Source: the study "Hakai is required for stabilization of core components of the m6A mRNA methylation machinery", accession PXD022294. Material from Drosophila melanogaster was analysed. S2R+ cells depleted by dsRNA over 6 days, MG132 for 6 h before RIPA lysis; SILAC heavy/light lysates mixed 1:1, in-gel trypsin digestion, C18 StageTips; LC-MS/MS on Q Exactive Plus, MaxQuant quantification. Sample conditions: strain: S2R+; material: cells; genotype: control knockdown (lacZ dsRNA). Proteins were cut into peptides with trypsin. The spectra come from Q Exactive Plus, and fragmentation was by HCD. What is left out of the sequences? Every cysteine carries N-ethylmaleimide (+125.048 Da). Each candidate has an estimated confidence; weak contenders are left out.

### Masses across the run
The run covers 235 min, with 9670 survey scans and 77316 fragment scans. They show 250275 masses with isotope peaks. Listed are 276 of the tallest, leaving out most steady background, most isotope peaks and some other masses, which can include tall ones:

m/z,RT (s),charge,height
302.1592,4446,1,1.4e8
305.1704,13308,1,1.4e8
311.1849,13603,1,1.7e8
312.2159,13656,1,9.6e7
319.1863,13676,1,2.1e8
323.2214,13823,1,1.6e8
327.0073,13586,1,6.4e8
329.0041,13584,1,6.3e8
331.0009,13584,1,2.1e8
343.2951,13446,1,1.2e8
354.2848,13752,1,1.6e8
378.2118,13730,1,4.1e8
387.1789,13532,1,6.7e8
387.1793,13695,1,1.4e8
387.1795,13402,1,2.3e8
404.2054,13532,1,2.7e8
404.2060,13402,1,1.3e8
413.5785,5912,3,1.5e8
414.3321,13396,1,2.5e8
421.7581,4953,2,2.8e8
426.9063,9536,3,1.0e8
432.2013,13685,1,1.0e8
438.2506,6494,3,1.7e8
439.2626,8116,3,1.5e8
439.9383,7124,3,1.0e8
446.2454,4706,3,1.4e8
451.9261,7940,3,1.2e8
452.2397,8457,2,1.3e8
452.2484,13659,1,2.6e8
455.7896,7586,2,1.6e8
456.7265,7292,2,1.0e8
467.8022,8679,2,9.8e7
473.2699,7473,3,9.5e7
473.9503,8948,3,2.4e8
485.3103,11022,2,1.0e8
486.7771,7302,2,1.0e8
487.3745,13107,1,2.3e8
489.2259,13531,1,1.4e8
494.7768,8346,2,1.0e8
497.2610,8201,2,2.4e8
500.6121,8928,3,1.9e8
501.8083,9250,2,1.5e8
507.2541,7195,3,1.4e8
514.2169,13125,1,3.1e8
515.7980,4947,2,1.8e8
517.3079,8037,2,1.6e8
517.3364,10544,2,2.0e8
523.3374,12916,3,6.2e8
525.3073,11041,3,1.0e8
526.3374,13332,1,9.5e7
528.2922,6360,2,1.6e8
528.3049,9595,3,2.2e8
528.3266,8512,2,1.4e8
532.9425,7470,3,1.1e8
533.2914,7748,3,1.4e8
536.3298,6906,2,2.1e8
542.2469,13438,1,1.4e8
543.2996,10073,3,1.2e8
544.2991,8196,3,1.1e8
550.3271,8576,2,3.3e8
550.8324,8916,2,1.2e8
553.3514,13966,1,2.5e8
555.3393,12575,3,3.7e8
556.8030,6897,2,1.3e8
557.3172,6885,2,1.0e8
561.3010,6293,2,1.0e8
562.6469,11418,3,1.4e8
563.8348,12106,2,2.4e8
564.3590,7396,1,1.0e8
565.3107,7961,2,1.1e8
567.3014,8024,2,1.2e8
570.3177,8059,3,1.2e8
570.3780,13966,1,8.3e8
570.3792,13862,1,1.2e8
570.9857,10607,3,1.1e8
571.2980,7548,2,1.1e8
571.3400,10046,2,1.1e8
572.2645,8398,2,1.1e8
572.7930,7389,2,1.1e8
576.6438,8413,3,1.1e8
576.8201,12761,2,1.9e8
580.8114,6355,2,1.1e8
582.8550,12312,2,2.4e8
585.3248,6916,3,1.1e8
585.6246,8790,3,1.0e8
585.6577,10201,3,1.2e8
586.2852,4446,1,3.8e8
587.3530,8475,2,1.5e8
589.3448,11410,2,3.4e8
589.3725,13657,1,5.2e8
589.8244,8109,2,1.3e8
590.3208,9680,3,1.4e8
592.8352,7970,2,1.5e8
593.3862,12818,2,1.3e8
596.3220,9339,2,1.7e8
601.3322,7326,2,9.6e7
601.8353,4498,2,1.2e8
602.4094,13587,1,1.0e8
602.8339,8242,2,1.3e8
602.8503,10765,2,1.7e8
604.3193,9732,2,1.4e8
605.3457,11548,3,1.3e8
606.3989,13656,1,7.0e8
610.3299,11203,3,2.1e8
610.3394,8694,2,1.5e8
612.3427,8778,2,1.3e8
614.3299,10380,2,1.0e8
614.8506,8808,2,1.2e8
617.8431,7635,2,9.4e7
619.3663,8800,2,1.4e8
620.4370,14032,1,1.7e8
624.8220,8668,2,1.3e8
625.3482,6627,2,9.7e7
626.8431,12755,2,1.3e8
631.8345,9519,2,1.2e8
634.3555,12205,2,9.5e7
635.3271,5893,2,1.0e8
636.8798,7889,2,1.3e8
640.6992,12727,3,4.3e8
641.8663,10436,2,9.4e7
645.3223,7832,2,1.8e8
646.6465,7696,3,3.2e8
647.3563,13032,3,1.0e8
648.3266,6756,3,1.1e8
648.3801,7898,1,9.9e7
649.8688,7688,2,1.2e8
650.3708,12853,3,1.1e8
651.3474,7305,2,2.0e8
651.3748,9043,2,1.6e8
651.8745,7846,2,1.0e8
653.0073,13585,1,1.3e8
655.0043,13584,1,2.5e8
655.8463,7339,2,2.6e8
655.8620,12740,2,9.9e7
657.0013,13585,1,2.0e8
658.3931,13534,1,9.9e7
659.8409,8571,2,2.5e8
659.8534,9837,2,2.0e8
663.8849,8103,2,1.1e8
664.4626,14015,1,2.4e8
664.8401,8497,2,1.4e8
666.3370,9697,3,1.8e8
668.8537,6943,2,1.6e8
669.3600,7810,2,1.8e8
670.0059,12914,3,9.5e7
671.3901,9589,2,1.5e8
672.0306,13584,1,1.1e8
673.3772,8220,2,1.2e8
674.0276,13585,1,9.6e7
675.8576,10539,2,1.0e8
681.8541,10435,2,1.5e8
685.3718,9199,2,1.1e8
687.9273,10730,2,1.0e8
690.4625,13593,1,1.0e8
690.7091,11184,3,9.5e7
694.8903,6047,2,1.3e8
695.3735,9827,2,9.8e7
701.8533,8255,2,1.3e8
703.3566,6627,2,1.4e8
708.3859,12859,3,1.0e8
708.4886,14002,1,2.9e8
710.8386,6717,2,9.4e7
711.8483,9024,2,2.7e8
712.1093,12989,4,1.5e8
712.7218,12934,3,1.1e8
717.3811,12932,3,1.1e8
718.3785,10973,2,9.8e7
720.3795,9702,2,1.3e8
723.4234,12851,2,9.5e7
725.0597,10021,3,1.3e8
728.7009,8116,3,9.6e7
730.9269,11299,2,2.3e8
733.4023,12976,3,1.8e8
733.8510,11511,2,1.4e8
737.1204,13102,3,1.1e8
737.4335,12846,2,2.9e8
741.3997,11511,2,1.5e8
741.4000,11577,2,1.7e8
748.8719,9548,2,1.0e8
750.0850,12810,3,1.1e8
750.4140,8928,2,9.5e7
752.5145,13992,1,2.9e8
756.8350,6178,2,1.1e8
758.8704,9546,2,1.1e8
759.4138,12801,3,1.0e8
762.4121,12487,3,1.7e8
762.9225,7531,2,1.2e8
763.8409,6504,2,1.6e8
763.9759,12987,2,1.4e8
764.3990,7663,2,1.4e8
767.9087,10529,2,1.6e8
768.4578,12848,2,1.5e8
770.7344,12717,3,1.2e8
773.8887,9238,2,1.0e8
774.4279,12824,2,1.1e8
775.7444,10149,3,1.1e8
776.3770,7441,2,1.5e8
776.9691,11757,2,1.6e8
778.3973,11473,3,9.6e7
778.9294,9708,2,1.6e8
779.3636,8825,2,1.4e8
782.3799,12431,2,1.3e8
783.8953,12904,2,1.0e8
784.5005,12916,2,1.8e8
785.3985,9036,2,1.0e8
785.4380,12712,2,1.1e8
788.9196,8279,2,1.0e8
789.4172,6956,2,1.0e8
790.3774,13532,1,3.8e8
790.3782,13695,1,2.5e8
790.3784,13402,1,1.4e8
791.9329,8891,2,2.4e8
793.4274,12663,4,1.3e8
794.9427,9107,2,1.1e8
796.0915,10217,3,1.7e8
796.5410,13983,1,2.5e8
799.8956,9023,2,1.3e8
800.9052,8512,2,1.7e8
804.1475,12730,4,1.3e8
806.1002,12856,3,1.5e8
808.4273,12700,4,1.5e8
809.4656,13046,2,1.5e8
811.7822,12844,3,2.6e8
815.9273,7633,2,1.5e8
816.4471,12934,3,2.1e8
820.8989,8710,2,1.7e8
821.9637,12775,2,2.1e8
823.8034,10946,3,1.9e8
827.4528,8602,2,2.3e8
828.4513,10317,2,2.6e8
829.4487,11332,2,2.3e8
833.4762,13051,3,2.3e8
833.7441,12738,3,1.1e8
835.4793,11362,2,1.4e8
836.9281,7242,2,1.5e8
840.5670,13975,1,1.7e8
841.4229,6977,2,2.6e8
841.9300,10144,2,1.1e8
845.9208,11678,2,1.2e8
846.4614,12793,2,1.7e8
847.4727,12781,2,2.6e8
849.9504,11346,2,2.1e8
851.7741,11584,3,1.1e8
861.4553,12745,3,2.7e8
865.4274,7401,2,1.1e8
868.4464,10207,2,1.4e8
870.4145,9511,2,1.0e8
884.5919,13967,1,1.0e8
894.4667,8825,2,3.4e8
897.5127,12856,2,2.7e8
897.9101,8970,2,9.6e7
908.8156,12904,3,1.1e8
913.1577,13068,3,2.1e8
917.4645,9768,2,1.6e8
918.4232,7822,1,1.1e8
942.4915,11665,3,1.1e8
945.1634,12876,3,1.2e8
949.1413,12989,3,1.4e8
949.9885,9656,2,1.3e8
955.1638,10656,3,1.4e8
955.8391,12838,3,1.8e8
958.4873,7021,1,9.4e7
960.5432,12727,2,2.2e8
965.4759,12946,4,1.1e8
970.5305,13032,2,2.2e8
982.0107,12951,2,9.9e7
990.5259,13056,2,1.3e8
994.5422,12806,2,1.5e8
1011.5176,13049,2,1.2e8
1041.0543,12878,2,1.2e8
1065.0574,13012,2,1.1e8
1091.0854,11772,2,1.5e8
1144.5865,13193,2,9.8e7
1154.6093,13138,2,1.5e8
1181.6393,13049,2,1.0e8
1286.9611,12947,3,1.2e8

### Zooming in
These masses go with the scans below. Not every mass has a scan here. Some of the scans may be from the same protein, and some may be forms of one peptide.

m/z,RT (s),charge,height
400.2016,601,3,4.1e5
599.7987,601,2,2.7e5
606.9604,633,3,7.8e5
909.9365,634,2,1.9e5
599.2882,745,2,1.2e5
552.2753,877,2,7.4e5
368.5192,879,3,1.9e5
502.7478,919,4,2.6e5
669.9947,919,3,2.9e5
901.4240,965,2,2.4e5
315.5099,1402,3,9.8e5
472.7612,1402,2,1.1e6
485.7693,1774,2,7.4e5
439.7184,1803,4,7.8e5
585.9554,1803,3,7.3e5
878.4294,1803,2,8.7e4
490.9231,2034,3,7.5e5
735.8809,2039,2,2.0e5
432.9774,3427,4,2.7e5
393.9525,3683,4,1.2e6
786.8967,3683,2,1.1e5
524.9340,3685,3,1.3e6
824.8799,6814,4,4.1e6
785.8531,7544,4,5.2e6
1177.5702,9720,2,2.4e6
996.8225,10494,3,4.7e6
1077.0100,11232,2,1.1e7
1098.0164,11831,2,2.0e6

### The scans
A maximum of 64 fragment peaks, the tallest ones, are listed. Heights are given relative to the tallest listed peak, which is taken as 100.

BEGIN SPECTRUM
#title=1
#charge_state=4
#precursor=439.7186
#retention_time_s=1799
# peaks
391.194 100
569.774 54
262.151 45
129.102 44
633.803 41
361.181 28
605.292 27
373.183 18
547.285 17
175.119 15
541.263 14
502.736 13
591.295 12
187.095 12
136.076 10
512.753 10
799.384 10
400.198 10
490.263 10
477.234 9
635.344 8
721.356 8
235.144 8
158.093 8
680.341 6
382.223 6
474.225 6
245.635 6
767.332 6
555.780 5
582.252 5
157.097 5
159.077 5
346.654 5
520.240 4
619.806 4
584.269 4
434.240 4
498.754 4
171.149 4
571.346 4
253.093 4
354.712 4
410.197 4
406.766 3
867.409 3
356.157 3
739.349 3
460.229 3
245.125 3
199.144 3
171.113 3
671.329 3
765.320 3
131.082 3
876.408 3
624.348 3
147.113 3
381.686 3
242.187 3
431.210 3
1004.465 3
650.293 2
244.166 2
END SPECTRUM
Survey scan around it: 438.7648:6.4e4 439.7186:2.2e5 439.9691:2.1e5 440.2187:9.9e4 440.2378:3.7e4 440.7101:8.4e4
Candidate peptides:
1. VYHDRQPGAGGAGVESR (very strong)
Fragment ions:
129.102,internal-GV-CO
136.076,immonium Y
157.097,internal-GV
158.093,y1-NH3
175.119,y1
187.095,y3-H2O++
235.144,a2
245.635,y4++
253.093,internal-HD
262.151,y2
361.181,b10+++
373.183,y3-H2O
382.223,internal-RQP
391.194,y3
400.198,b3
477.234,b8++
490.263,y4
512.753,b9++
541.263,b10++
547.285,y5
569.774,b11++
605.292,b12++
633.803,b13++
671.329,b5
739.349,b15-NH3++
799.384,b6

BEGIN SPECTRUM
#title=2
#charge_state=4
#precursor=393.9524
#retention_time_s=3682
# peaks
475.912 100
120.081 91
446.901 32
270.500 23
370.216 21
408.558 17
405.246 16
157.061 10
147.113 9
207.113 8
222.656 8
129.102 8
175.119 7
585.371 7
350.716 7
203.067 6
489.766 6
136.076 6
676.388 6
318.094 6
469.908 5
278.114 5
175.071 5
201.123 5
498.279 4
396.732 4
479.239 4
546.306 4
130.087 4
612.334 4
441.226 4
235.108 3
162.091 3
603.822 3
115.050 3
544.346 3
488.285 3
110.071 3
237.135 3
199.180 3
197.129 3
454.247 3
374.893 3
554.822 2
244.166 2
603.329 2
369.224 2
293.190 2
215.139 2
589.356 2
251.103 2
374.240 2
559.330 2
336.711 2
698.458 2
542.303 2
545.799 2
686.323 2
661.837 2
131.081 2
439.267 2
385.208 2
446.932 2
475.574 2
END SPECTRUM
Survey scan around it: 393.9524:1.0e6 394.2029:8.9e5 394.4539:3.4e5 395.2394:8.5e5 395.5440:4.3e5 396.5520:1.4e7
Candidate peptides:
1. FSDDIADQRRPPR (very strong)
Fragment ions:
120.081,immonium F
175.071,internal-SD-CO
175.119,y1
203.067,internal-SD
207.113,a2
235.108,b2
270.500,y6+++
318.094,internal-SDD
369.224,y3
370.216,y9+++
396.732,y6-NH3++
405.246,y6++
408.558,y10+++
446.901,y11+++
454.247,y7-NH3++
475.912,y12+++
489.766,y8-NH3++
498.279,y8++
546.306,y9-NH3++
554.822,y9++
603.329,y10-H2O++
603.822,y10-NH3++
612.334,y10++

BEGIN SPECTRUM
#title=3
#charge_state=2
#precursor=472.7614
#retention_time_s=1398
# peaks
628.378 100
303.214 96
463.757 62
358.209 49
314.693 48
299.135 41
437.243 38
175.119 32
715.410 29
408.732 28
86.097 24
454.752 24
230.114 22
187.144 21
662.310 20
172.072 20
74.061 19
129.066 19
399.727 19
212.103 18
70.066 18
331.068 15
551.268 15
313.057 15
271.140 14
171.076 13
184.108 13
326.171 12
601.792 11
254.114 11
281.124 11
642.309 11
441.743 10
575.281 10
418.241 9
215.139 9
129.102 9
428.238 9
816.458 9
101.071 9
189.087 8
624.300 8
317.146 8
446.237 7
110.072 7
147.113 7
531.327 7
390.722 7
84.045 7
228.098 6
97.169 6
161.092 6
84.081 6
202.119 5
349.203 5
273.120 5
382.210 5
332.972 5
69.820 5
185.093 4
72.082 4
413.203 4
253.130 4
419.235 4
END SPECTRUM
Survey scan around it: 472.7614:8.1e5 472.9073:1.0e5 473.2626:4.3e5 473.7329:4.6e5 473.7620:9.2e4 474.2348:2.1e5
Candidate peptides:
1. AGTSPLDKR (very strong)
Fragment ions:
70.066,immonium P
74.061,immonium T
84.081,immonium K-NH3
86.097,immonium L/I
101.071,a2
129.066,b2
161.092,internal-TS-CO
171.076,internal-TS-H2O
175.119,y1
185.093,internal-SP
189.087,internal-TS
202.119,a3
212.103,b3-H2O
230.114,b3
299.135,b4-H2O
303.214,y2
314.693,y5++
317.146,b4
326.171,internal-PLD
349.203,y6-H2O++
358.209,y6++
399.727,y7-H2O++
408.732,y7++
413.203,internal-SPLD
418.241,y3
428.238,y8-H2O++
437.243,y8++
463.757,prec-H2O++
531.327,y4
624.300,b7-H2O
628.378,y5
642.309,b7
715.410,y6
816.458,y7

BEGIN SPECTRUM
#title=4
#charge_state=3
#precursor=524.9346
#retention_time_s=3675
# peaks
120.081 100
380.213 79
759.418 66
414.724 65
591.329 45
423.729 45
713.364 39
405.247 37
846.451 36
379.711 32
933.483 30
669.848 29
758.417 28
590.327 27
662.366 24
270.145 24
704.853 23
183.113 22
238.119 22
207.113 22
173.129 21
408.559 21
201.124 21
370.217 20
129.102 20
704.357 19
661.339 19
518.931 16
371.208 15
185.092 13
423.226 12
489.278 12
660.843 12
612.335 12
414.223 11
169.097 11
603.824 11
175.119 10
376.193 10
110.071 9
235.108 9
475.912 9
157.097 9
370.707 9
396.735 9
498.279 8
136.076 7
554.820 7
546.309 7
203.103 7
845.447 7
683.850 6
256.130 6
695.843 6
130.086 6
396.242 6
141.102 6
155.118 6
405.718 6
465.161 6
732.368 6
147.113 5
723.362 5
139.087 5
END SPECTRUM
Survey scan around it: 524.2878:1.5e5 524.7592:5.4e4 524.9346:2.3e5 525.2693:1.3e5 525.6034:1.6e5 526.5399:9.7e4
Same neutral mass as scan 2, in a different charge state and at about the same time. Recurring here: that scan's b2, y1, y6++, y8++, y9++, y10++, y10+++ and y12+++.
Candidate peptides:
1. FSDDIADQRRPPR (very strong)
Fragment ions:
120.081,immonium F
175.119,y1
207.113,a2
235.108,b2
396.735,y6-NH3++
405.247,y6++
408.559,y10+++
465.161,b4
475.912,y12+++
489.278,y8-H2O++
498.279,y8++
518.931,prec-H2O+++
546.309,y9-NH3++
554.820,y9++
603.824,y10-NH3++
612.335,y10++
660.843,y11-H2O++
661.339,y11-NH3++
669.848,y11++
704.357,y12-H2O++
704.853,y12-NH3++
713.364,y12++

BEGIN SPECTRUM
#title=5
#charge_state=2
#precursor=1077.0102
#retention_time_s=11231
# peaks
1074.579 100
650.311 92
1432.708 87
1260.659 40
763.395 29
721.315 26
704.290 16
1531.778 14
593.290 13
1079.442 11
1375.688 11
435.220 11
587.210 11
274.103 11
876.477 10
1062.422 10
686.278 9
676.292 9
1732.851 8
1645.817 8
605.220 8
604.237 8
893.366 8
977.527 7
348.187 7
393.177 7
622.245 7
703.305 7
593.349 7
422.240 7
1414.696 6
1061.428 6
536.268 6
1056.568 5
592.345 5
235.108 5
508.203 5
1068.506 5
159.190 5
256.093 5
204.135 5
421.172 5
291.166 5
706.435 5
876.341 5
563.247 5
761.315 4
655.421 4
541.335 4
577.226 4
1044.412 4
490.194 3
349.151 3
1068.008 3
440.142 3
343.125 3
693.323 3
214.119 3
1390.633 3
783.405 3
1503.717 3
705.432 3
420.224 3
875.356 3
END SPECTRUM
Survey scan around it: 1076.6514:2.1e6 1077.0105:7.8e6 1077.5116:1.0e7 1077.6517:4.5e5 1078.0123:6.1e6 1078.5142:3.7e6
Candidate peptides:
1. ASDFSNVGDWPTLIGGTSGSGK (very strong)
Fragment ions:
204.135,y2
214.119,internal-NV
235.108,internal-FS
256.093,b3-H2O
274.103,b3
291.166,y3
348.187,y4
349.151,internal-FSN
393.177,a4
421.172,b4
435.220,y5
490.194,b5-H2O
508.203,b5
536.268,y6
593.290,y7
604.237,b6-H2O
605.220,b6-NH3
622.245,b6
650.311,y8
693.323,a7
703.305,b7-H2O
704.290,b7-NH3
721.315,b7
761.315,b8-NH3
763.395,y9
875.356,b9-H2O
876.341,b9-NH3
876.477,y10
893.366,b9
977.527,y11
1056.568,y12-H2O
1061.428,b10-H2O
1062.422,b10-NH3
1068.008,prec-H2O++
1068.506,prec-NH3++
1074.579,y12
1079.442,b10
1260.659,y13
1375.688,y14
1390.633,b13
1414.696,y15-H2O
1432.708,y15
1503.717,b14
1531.778,y16
1645.817,y17
1732.851,y18

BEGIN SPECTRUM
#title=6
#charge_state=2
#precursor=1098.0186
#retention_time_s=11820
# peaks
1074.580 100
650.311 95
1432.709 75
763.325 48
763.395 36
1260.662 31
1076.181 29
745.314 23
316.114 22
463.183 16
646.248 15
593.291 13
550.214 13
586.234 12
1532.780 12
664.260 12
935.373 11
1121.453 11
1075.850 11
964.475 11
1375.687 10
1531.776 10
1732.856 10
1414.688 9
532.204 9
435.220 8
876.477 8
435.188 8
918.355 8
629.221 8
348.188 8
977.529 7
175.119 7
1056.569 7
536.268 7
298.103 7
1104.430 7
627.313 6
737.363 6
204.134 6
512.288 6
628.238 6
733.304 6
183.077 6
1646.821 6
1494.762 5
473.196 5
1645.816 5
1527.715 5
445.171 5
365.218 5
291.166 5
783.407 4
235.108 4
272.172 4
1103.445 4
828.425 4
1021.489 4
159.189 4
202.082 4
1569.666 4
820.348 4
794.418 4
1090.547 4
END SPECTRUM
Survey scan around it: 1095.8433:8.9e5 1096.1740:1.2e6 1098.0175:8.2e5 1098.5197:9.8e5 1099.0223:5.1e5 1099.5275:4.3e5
Relative to scan 5, this peptide measures about 42.02 Da heavier. Recurring here: that scan's y11, y12, y13, y14, y15, y16, y17 and y18. Shifted by that mass: scan 5's b3 to 316.114, b4 to 463.183, b5 to 550.214, b6 to 664.260, b7 to 763.325.
Candidate peptides:
1. [Acetyl]-ASDFSNVGDWPTLIGGTSGSGK (moderate)
Fragment ions:
183.077,b2-H2O
202.082,internal-SN
204.134,y2
235.108,internal-FS
291.166,y3
298.103,b3-H2O
316.114,b3
348.188,y4
435.188,a4
435.220,y5
445.171,b4-H2O
463.183,b4
532.204,b5-H2O
536.268,y6
550.214,b5
593.291,y7
646.248,b6-H2O
650.311,y8
664.260,b6
745.314,b7-H2O
763.325,b7
763.395,y9
820.348,b8
876.477,y10
918.355,b9-NH3
935.373,b9
977.529,y11
1056.569,y12-H2O
1074.580,y12
1103.445,b10-H2O
1104.430,b10-NH3
1121.453,b10
1260.662,y13
1375.687,y14
1414.688,y15-H2O
1432.709,y15
1527.715,b14-H2O
1531.776,y16
1532.780,y16 isotope
1645.816,y17
1646.821,y17 isotope
1732.856,y18

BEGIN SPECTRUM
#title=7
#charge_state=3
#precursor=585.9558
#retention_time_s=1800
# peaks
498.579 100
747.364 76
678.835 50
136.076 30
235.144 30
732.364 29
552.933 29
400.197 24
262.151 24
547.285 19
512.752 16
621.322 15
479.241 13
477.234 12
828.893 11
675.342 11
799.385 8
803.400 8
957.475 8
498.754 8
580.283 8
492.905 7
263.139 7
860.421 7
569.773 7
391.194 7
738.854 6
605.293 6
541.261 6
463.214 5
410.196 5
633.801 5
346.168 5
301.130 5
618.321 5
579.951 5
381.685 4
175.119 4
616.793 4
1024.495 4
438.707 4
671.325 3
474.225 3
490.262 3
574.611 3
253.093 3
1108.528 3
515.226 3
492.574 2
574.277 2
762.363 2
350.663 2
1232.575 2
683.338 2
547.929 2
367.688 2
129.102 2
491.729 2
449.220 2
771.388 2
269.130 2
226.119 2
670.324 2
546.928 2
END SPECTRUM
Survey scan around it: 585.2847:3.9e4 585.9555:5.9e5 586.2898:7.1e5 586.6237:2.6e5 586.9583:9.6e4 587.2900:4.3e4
The same neutral mass as scan 1, at another charge and at about the same time. The peaks in common include scan 1's b11++, b12++, b13++, y1, y2, y3, y4 and y5.
Candidate peptides:
1. VYHDRQPGAGGAGVESR (very strong)
Fragment ions:
136.076,immonium Y
175.119,y1
226.119,internal-QP
235.144,a2
253.093,internal-HD
262.151,y2
263.139,b2
301.130,internal-YH
391.194,y3
400.197,b3
477.234,b8++
479.241,y11++
490.262,y4
498.579,y15+++
512.752,b9++
515.226,b4
541.261,b10++
547.285,y5
552.933,y16+++
569.773,b11++
579.951,prec-H2O+++
580.283,prec-NH3+++
605.293,b12++
618.321,y6
621.322,y13++
633.801,b13++
670.324,y14-NH3++
671.325,b5
675.342,y7
678.835,y14++
683.338,b14++
732.364,y8
738.854,b15-H2O++
747.364,y15++
771.388,a6
799.385,b6
803.400,y9
828.893,y16++
860.421,y10
957.475,y11
1024.495,b9

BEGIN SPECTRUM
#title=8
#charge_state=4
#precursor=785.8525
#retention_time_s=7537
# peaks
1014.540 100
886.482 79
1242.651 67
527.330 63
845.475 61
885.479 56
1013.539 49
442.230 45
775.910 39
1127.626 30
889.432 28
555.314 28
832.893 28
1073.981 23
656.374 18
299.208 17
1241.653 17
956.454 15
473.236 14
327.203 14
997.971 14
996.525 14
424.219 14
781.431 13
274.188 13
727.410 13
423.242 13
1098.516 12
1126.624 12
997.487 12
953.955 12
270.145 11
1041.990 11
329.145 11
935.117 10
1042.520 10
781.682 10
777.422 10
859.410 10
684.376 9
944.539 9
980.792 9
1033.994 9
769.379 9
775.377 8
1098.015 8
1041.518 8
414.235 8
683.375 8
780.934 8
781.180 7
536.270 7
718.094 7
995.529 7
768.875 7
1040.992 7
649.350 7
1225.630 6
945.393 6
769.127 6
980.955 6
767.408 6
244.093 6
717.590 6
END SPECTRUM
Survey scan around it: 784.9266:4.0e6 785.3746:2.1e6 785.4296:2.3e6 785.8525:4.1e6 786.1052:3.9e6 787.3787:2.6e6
Candidate peptides:
1. AAASGGDNTAENSSELDDNNDFVPVLSHHR with an M+1 precursor (weak)
2. AAASGGDNTAEN[Deamidated]SSELDDNNDFVPVLSHHR (very weak)
3. AAASGGDN[Deamidated]TAENSSELDDNNDFVPVLSHHR (very weak)
Either deamidation, or the instrument picked a heavier isotope.
Fragment ions (best match):
414.235,y7-H2O++
423.242,y7++
536.270,y4
649.350,y5
775.377,y13++
832.893,y14++
845.475,y7
889.432,y15++
944.539,y8
945.393,b11
953.955,y16++
997.487,y17++
1040.992,y18++
1098.015,y19++
1098.516,y19++ isotope

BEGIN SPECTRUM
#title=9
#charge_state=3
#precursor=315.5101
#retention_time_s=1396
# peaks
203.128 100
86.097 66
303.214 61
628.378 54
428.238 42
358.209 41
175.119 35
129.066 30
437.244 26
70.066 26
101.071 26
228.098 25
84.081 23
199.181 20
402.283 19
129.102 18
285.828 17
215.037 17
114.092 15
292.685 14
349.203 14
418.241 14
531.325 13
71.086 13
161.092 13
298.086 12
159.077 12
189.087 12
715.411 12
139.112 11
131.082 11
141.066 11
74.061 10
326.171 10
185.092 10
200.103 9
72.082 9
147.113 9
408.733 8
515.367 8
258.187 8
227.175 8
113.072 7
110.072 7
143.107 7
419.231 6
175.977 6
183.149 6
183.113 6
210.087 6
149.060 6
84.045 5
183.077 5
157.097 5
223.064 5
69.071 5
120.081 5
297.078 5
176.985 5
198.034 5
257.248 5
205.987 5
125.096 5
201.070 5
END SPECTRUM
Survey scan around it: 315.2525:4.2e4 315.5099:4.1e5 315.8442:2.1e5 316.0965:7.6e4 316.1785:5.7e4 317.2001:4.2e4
The same neutral mass as scan 3, in a different charge state and at about the same time. Shared peaks include scan 3's y2, y3, y4, y5, y6, y6++, y7++ and y8++.
Candidate peptides:
1. AGTSPLDKR (very strong)
Fragment ions:
70.066,immonium P
74.061,immonium T
84.081,immonium K-NH3
86.097,immonium L/I
101.071,a2
129.066,b2
131.082,internal-GT-CO
141.066,internal-GT-H2O
157.097,internal-SP-CO
159.077,internal-GT
161.092,internal-TS-CO
175.119,y1
185.092,internal-SP
189.087,internal-TS
303.214,y2
326.171,internal-PLD
349.203,y6-H2O++
358.209,y6++
408.733,y7++
418.241,y3
428.238,y8-H2O++
437.244,y8++
531.325,y4
628.378,y5
715.411,y6

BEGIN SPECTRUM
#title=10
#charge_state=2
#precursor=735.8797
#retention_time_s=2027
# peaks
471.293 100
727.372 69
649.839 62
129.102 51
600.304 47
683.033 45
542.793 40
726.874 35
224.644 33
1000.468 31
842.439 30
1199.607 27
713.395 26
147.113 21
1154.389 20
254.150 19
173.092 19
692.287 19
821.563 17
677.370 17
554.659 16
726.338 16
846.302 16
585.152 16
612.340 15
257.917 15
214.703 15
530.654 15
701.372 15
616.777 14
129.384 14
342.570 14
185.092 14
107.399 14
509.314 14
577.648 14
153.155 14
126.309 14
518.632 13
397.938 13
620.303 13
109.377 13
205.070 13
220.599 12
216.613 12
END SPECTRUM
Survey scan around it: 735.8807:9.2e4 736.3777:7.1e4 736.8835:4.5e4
Candidate peptides:
1. ATVDNKENQPNLK (very strong)
Fragment ions:
129.102,y1-H2O
147.113,y1
173.092,b2
254.150,b3-H2O
471.293,y4
542.793,y9++
600.304,y10++
649.839,y11++
713.395,y6
726.874,prec-H2O++
727.372,prec-NH3++
842.439,y7
1000.468,b9
1199.607,y10

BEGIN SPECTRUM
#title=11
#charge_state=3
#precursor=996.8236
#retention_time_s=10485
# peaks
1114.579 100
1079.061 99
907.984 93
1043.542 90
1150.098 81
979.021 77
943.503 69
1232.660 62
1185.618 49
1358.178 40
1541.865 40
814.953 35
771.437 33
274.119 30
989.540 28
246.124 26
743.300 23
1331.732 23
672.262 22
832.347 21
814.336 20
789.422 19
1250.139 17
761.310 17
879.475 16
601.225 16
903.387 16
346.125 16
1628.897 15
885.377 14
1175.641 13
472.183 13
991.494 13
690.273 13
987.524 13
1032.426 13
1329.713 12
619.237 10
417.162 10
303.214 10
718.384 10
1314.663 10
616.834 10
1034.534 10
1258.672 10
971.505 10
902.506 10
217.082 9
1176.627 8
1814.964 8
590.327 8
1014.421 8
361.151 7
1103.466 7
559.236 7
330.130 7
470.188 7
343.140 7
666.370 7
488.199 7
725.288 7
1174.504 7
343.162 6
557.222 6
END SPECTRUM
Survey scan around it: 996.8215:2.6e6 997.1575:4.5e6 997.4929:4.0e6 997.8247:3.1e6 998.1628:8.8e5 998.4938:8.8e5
Candidate peptides:
1. SWSEEAAAAEAAGESPIVGSVSLAQTGEKR (very strong)
Fragment ions:
217.082,internal-SE
246.124,a2
274.119,b2
303.214,y2
330.130,internal-EEA
343.140,b3-H2O
343.162,internal-EAAA
346.125,internal-SEE
361.151,b3
417.162,internal-SEEA
472.183,b4-H2O
590.327,y5
601.225,b5-H2O
616.834,y12++
619.237,b5
666.370,y13++
672.262,b6-H2O
690.273,b6
718.384,y6
743.300,b7-H2O
761.310,b7
771.437,y15++
789.422,y7
814.336,b8-H2O
814.953,y16++
832.347,b8
879.475,y17++
885.377,b9-H2O
902.506,y8
903.387,b9
907.984,y18++
943.503,y19++
979.021,y20++
989.540,y9
1014.421,b10-H2O
1032.426,b10
1034.534,y21-H2O++
1043.542,y21++
1079.061,y22++
1103.466,b11
1114.579,y23++
1150.098,y24++
1174.504,b12
1175.641,y11
1185.618,y25++
1232.660,y12
1250.139,y26++
1314.663,y27++
1331.732,y13
1358.178,y28++
1541.865,y15
1628.897,y16
1814.964,y18

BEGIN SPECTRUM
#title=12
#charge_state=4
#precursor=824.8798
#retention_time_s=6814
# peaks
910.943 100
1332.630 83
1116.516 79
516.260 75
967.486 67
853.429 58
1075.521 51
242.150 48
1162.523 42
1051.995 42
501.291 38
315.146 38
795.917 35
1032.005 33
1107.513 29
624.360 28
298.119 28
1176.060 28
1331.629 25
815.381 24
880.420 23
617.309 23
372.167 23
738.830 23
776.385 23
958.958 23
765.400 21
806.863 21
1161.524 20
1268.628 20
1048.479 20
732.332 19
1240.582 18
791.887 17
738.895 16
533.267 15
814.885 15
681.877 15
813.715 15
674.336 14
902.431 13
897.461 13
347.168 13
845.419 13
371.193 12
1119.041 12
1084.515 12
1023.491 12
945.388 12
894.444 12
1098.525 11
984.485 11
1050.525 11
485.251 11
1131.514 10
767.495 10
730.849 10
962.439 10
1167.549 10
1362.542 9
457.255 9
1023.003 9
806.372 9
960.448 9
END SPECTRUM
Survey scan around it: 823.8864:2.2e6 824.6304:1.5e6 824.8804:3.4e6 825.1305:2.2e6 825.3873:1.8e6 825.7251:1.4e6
Candidate peptides:
1. AAASGGDNTAENSSELDDNNDFVPVLSHHRR with an M+1 precursor (strong)
Fragment ions:
501.291,y8++
624.360,y10++
681.877,y11++
738.895,y12++
795.917,y13++
853.429,y14++
902.431,y15-NH3++
910.943,y15++
945.388,b11
967.486,y16++
1023.003,y17-H2O++
1023.491,y17-NH3++
1032.005,y17++
1075.521,y18++
1119.041,y19++
1167.549,y20-NH3++
1176.060,y20++
1240.582,y21++
1362.542,b15

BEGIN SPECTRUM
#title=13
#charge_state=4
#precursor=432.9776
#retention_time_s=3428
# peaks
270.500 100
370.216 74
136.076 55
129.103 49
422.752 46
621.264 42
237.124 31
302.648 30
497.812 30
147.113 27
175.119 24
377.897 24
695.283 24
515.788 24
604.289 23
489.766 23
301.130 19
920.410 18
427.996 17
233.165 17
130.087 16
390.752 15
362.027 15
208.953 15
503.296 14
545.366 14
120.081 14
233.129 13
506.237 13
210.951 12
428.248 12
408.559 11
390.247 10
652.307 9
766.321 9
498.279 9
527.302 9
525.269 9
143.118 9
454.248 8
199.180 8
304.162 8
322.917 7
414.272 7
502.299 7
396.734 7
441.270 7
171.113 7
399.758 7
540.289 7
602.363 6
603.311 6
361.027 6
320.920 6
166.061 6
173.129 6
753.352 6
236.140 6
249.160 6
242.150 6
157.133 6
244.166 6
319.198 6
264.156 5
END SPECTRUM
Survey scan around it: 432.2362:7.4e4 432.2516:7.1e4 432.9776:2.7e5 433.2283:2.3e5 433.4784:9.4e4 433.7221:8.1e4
Relative to scan 4, the neutral mass is about 156.10 Da heavier. Recurring here: scan 4's y1, y8++ and y10+++. Shifted by that mass: that scan's b4 to 621.264 (b5 here).
Candidate peptides:
1. RFSDDIADQRRPPR (weak)
Fragment ions:
120.081,immonium F
175.119,y1
270.500,y6+++
370.216,y9+++
396.734,y6-NH3++
408.559,y10+++
441.270,internal-QRR
454.248,y7-NH3++
489.766,y8-NH3++
498.279,y8++
506.237,b4
621.264,b5
920.410,b8

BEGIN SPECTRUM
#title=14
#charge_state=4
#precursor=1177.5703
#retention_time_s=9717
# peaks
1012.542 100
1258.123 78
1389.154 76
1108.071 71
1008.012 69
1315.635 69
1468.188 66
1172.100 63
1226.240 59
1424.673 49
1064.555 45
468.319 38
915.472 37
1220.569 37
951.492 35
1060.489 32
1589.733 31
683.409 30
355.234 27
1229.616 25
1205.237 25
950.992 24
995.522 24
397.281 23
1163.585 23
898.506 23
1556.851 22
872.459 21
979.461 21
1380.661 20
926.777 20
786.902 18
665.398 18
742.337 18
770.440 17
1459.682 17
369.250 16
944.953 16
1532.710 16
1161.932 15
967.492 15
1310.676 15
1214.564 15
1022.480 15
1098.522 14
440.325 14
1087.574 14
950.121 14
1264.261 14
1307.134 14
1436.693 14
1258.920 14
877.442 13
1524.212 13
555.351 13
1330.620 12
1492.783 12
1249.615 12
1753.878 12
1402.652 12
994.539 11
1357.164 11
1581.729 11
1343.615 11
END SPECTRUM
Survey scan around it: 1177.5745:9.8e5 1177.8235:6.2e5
Candidate peptides: unidentified

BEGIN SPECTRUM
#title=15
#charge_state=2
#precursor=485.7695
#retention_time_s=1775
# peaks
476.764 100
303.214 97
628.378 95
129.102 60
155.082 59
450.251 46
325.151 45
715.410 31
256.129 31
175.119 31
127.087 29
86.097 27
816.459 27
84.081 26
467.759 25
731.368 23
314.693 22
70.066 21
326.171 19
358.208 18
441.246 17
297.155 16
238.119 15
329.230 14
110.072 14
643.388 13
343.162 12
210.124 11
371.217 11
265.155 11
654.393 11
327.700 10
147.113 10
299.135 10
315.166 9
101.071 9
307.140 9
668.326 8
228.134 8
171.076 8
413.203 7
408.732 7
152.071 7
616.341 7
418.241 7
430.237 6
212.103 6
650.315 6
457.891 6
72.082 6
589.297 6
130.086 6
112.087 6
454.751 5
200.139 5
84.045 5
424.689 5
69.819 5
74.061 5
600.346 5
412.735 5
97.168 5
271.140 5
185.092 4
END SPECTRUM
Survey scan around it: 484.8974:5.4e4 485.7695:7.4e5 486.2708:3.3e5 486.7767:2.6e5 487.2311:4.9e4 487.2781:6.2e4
Compared with scan 9, the neutral mass is about 26.02 Da heavier. Recurring here: scan 9's y1, y2, y3, y5, y6, y6++ and y7++. Shifted by that mass: scan 9's b2 to 155.082.
Candidate peptides:
1. [Delta:H(2)C(2)]-AGTSPLDKR (weak)
Fragment ions:
70.066,immonium P
74.061,immonium T
84.081,immonium K-NH3
86.097,immonium L/I
112.087,immonium R-NH3
127.087,a2
155.082,b2
175.119,y1
185.092,internal-SP
228.134,a3
238.119,b3-H2O
256.129,b3
303.214,y2
314.693,y5++
315.166,a4
325.151,b4-H2O
326.171,internal-PLD
343.162,b4
358.208,y6++
408.732,y7++
413.203,internal-SPLD
418.241,y3
476.764,prec-H2O++
628.378,y5
650.315,b7-H2O
668.326,b7
715.410,y6
816.459,y7

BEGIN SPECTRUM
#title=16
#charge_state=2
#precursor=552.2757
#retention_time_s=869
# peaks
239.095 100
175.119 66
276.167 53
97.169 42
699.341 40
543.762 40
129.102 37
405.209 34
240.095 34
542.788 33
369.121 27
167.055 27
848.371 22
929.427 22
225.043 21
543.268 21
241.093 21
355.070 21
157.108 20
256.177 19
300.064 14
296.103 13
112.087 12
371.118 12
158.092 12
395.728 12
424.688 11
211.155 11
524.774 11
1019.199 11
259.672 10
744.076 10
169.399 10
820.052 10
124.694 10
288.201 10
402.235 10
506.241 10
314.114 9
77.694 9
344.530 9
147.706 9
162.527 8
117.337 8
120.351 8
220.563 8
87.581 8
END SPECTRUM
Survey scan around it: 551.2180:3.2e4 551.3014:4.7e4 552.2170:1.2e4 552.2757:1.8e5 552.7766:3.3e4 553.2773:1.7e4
Candidate peptides:
1. RVPGSSDTER (strong)
Fragment ions:
112.087,immonium R-NH3
157.108,y1-H2O
158.092,y1-NH3
175.119,y1
256.177,b2
405.209,y3
424.688,y8++
543.268,prec-H2O++
543.762,prec-NH3++
699.341,b7
848.371,y8
929.427,b9

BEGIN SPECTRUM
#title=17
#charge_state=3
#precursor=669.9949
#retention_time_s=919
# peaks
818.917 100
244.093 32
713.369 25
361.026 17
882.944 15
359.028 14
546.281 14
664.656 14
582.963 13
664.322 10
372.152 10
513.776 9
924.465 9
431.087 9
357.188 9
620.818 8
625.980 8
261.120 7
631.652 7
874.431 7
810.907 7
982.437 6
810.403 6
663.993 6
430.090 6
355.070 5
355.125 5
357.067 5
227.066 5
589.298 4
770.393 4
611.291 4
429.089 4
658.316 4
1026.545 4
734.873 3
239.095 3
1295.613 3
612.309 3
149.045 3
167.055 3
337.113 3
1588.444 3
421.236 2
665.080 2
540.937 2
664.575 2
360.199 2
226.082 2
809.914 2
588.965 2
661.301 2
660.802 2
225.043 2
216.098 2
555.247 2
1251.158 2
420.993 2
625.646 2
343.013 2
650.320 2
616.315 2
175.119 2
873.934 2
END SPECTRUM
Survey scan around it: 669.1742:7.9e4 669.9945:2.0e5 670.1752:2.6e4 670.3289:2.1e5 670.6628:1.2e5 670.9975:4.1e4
Candidate peptides:
1. DQQPAGGRGDGQKPQQAGGR (very strong)
Fragment ions:
175.119,y1
216.098,a2
226.082,b2-H2O
227.066,b2-NH3
244.093,b2
355.125,b3-NH3
357.188,y7++
360.199,y4
372.152,b3
421.236,y8++
513.776,y10++
546.281,y17+++
588.965,y18+++
589.298,y18+++ isotope
616.315,y6
631.652,y19+++
663.993,prec-H2O+++
664.322,prec-NH3+++
664.656,prec-NH3+++ isotope
713.369,y7
734.873,y15++
770.393,y16++
809.914,y17-H2O++
810.403,y17-NH3++
810.907,y17-NH3++ isotope
818.917,y17++
873.934,y18-H2O++
874.431,y18-NH3++
882.944,y18++
982.437,b10
1026.545,y10
1295.613,b13

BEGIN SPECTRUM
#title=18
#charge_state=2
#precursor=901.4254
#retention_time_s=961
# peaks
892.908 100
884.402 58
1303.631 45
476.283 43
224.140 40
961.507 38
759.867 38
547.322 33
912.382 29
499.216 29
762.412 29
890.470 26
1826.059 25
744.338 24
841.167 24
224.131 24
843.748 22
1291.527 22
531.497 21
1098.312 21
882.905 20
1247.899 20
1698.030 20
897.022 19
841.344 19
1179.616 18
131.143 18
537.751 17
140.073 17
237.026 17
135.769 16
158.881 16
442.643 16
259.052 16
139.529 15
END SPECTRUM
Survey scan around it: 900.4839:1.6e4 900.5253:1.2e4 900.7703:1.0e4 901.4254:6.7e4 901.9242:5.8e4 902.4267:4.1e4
Candidate peptides:
1. [Gln->pyro-Glu]-QTASQNNNAQNTASNKK (strong)
Fragment ions:
476.283,y4
499.216,b5
547.322,y5
759.867,y14++
762.412,y7
841.344,b8
890.470,y8
892.908,prec-NH3++
912.382,b9
961.507,y9
1303.631,y12

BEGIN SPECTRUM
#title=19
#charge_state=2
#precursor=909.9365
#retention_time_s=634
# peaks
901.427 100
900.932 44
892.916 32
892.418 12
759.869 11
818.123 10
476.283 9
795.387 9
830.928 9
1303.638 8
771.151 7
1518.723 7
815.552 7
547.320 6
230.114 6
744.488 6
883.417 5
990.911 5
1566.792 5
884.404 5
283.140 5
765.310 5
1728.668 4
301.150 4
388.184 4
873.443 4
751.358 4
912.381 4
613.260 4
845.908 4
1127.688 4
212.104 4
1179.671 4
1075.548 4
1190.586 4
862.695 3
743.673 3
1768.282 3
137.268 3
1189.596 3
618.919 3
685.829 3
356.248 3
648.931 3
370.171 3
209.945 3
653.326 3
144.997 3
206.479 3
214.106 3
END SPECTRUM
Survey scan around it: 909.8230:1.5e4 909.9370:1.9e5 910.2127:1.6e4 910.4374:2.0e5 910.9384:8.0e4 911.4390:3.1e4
Relative to scan 18, the neutral mass is about 17.02 Da heavier. Shared peaks include that scan's y4, y5, y12 and y14++.
Candidate peptides:
1. QTASQNNNAQNTASNKK (very strong)
Fragment ions:
212.104,b2-H2O
230.114,b2
283.140,b3-H2O
301.150,b3
370.171,b4-H2O
388.184,b4
476.283,y4
547.320,y5
613.260,b6-NH3
751.358,y14-NH3++
759.869,y14++
795.387,y15++
845.908,y16++
873.443,y8-NH3
900.932,prec-H2O++
901.427,prec-NH3++
912.381,b9-NH3
1075.548,y10
1189.596,y11
1303.638,y12
1518.723,y14

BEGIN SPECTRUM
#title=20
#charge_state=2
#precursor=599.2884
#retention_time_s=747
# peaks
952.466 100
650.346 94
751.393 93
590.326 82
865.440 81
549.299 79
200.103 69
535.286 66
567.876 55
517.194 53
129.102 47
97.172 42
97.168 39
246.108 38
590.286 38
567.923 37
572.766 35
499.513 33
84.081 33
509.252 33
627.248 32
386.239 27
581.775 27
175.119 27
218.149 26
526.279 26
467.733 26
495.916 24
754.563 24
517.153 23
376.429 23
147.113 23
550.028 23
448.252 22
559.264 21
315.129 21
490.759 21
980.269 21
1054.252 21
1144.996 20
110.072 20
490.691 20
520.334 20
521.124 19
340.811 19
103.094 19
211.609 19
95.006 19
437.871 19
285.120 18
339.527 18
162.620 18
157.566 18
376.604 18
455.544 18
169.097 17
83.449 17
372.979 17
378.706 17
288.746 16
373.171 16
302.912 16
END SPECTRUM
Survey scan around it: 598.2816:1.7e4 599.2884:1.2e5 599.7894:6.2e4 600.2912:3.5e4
Candidate peptides:
1. SGTSNTTTTTAR (very strong)
Fragment ions:
175.119,y1
246.108,b3
315.129,b4-H2O
448.252,y4
467.733,y9-H2O++
549.299,y5
590.286,prec-H2O++
650.346,y6
751.393,y7
865.440,y8
952.466,y9

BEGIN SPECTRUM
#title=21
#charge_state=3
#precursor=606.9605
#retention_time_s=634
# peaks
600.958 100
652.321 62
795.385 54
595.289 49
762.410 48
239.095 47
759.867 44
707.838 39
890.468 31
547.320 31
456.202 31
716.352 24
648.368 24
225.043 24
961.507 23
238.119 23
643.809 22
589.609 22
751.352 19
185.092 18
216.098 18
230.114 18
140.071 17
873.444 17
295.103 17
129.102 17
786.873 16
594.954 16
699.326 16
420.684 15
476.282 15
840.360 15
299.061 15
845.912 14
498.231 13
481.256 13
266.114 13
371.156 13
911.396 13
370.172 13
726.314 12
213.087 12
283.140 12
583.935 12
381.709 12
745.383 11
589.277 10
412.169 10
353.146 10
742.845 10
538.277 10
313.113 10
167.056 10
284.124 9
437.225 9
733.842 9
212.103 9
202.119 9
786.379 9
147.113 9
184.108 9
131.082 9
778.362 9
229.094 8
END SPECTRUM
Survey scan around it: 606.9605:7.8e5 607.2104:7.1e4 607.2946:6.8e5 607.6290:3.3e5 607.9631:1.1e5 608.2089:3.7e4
The same neutral mass as scan 19, in a different charge state and at about the same time. Recurring here: that scan's b2, y4, y5, y14++, y15++ and y16++.
Candidate peptides:
1. QTASQNNNAQNTASNKK (very strong)
Fragment ions:
129.102,y1-H2O
147.113,y1
202.119,a2
212.103,b2-H2O
213.087,b2-NH3
216.098,internal-SQ
229.094,internal-NN
230.114,b2
283.140,b3-H2O
284.124,b3-NH3
370.172,b4-H2O
371.156,b4-NH3
381.709,y7++
437.225,y8-NH3++
476.282,y4
481.256,y9++
498.231,b5-H2O
538.277,y10++
547.320,y5
600.958,prec-H2O+++
643.809,y12-NH3++
648.368,y6
652.321,y12++
707.838,y13-NH3++
716.352,y13++
726.314,b7-H2O
745.383,y7-NH3
751.352,y14-NH3++
759.867,y14++
762.410,y7
786.379,y15-H2O++
786.873,y15-NH3++
795.385,y15++
840.360,b8-H2O
845.912,y16++
873.444,y8-NH3
890.468,y8
911.396,b9-H2O
961.507,y9

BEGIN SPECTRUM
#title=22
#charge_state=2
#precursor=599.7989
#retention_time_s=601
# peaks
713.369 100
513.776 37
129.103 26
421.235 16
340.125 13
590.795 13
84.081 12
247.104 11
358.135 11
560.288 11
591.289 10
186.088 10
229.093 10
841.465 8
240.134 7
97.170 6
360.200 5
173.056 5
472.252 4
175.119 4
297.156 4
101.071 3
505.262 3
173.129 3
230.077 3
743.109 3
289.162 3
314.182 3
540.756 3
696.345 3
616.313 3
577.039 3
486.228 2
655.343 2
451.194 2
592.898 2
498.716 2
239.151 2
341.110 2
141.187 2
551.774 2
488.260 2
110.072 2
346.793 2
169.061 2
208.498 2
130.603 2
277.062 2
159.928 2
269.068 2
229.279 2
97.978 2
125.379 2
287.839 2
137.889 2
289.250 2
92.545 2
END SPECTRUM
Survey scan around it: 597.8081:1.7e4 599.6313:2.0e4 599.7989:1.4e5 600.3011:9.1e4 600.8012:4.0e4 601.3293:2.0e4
Compared with scan 17, this peptide measures about 809.38 Da lighter. The peaks in common include that scan's y1, y4, y6, y7, y8++ and y10++. Shifted by that mass: that scan's b10 to 173.056 (b2 here), b13 to 486.228 (b5 here).
Candidate peptides:
1. GDGQKPQQAGGR (very strong)
Fragment ions:
84.081,immonium K-NH3
101.071,immonium Q
173.056,b2
175.119,y1
186.088,internal-GQ
230.077,b3
289.162,y3
314.182,internal-GQK
340.125,b4-H2O
341.110,b4-NH3
358.135,b4
360.200,y4
421.235,y8++
486.228,b5
488.260,y5
505.262,y10-NH3++
513.776,y10++
590.795,prec-H2O++
591.289,prec-NH3++
616.313,y6
696.345,y7-NH3
713.369,y7
841.465,y8

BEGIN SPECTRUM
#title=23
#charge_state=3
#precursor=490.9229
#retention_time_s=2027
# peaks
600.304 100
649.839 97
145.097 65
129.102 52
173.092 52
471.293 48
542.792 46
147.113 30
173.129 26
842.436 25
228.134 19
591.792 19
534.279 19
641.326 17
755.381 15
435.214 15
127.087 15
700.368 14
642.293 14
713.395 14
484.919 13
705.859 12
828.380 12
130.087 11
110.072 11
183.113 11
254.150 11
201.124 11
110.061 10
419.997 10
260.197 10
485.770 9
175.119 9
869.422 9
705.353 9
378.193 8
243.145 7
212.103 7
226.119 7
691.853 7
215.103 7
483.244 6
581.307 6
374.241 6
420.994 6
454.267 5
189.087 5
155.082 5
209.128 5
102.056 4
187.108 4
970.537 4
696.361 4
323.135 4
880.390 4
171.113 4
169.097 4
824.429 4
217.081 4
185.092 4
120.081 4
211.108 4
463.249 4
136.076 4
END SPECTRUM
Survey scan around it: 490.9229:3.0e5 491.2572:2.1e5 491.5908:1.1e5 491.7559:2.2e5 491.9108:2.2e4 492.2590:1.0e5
Same neutral mass as scan 10, at another charge and at about the same time. Recurring here: scan 10's b2, y1, y4, y6, y7, y9++, y10++ and y11++.
Candidate peptides:
1. ATVDNKENQPNLK (very strong)
Fragment ions:
102.056,immonium E
129.102,y1-H2O
130.087,y1-NH3
145.097,a2
147.113,y1
155.082,b2-H2O
173.092,b2
173.129,internal-TV-CO
183.113,internal-TV-H2O
187.108,internal-VD-CO
201.124,internal-TV
212.103,internal-PN
215.103,internal-VD
226.119,internal-QP
228.134,internal-NL
243.145,internal-NK
254.150,b3-H2O
260.197,y2
374.241,y3
454.267,y4-NH3
471.293,y4
484.919,prec-H2O+++
485.770,y8++
534.279,y9-NH3++
542.792,y9++
591.792,y10-NH3++
600.304,y10++
641.326,y11-NH3++
649.839,y11++
691.853,y12-NH3++
696.361,y6-NH3
700.368,y12++
713.395,y6
824.429,y7-H2O
842.436,y7
970.537,y8

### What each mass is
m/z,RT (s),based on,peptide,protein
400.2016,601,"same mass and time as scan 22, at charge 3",GDGQKPQQAGGR,larp
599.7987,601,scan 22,GDGQKPQQAGGR,larp
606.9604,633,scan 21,QTASQNNNAQNTASNKK,larp
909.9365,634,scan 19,QTASQNNNAQNTASNKK,larp
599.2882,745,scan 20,SGTSNTTTTTAR,larp
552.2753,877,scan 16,RVPGSSDTER,larp
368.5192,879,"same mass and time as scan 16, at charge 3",RVPGSSDTER,larp
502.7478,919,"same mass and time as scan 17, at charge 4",DQQPAGGRGDGQKPQQAGGR,larp
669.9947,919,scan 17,DQQPAGGRGDGQKPQQAGGR,larp
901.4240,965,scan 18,[Gln->pyro-Glu]-QTASQNNNAQNTASNKK,larp
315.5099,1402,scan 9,AGTSPLDKR,larp
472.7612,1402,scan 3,AGTSPLDKR,larp
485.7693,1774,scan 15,[Delta:H(2)C(2)]-AGTSPLDKR (uncertain),"larp, if the peptide is right"
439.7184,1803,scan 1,VYHDRQPGAGGAGVESR,larp
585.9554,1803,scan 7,VYHDRQPGAGGAGVESR,larp
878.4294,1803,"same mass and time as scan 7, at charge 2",VYHDRQPGAGGAGVESR,larp
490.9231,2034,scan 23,ATVDNKENQPNLK,larp
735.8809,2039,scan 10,ATVDNKENQPNLK,larp
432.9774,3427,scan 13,RFSDDIADQRRPPR (uncertain),"larp, if the peptide is right"
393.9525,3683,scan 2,FSDDIADQRRPPR,larp
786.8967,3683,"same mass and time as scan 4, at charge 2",FSDDIADQRRPPR,larp
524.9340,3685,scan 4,FSDDIADQRRPPR,larp
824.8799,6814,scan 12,AAASGGDNTAENSSELDDNNDFVPVLSHHRR with an M+1 precursor,larp
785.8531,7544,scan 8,AAASGGDNTAENSSELDDNNDFVPVLSHHR with an M+1 precursor (uncertain),larp
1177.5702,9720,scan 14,unknown,-
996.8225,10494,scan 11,SWSEEAAAAEAAGESPIVGSVSLAQTGEKR,larp
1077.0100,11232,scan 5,ASDFSNVGDWPTLIGGTSGSGK,larp
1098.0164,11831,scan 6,[Acetyl]-ASDFSNVGDWPTLIGGTSGSGK (uncertain),"larp, if the peptide is right"

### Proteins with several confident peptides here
- Scans 1, 2, 3, 4, 5, 7, 8, 9, 10, 11, 12, 16, 17, 18, 19, 20, 21, 22 and 23: 13 peptides of La-related protein 1 (larp, Q9VAW5). These scans cover residues 41-65, 69-129, 141-170, 281-289, 304-320, 404-425 and 561-590 of its 1673 residues. Scans 6, 13 and 15 may belong here too.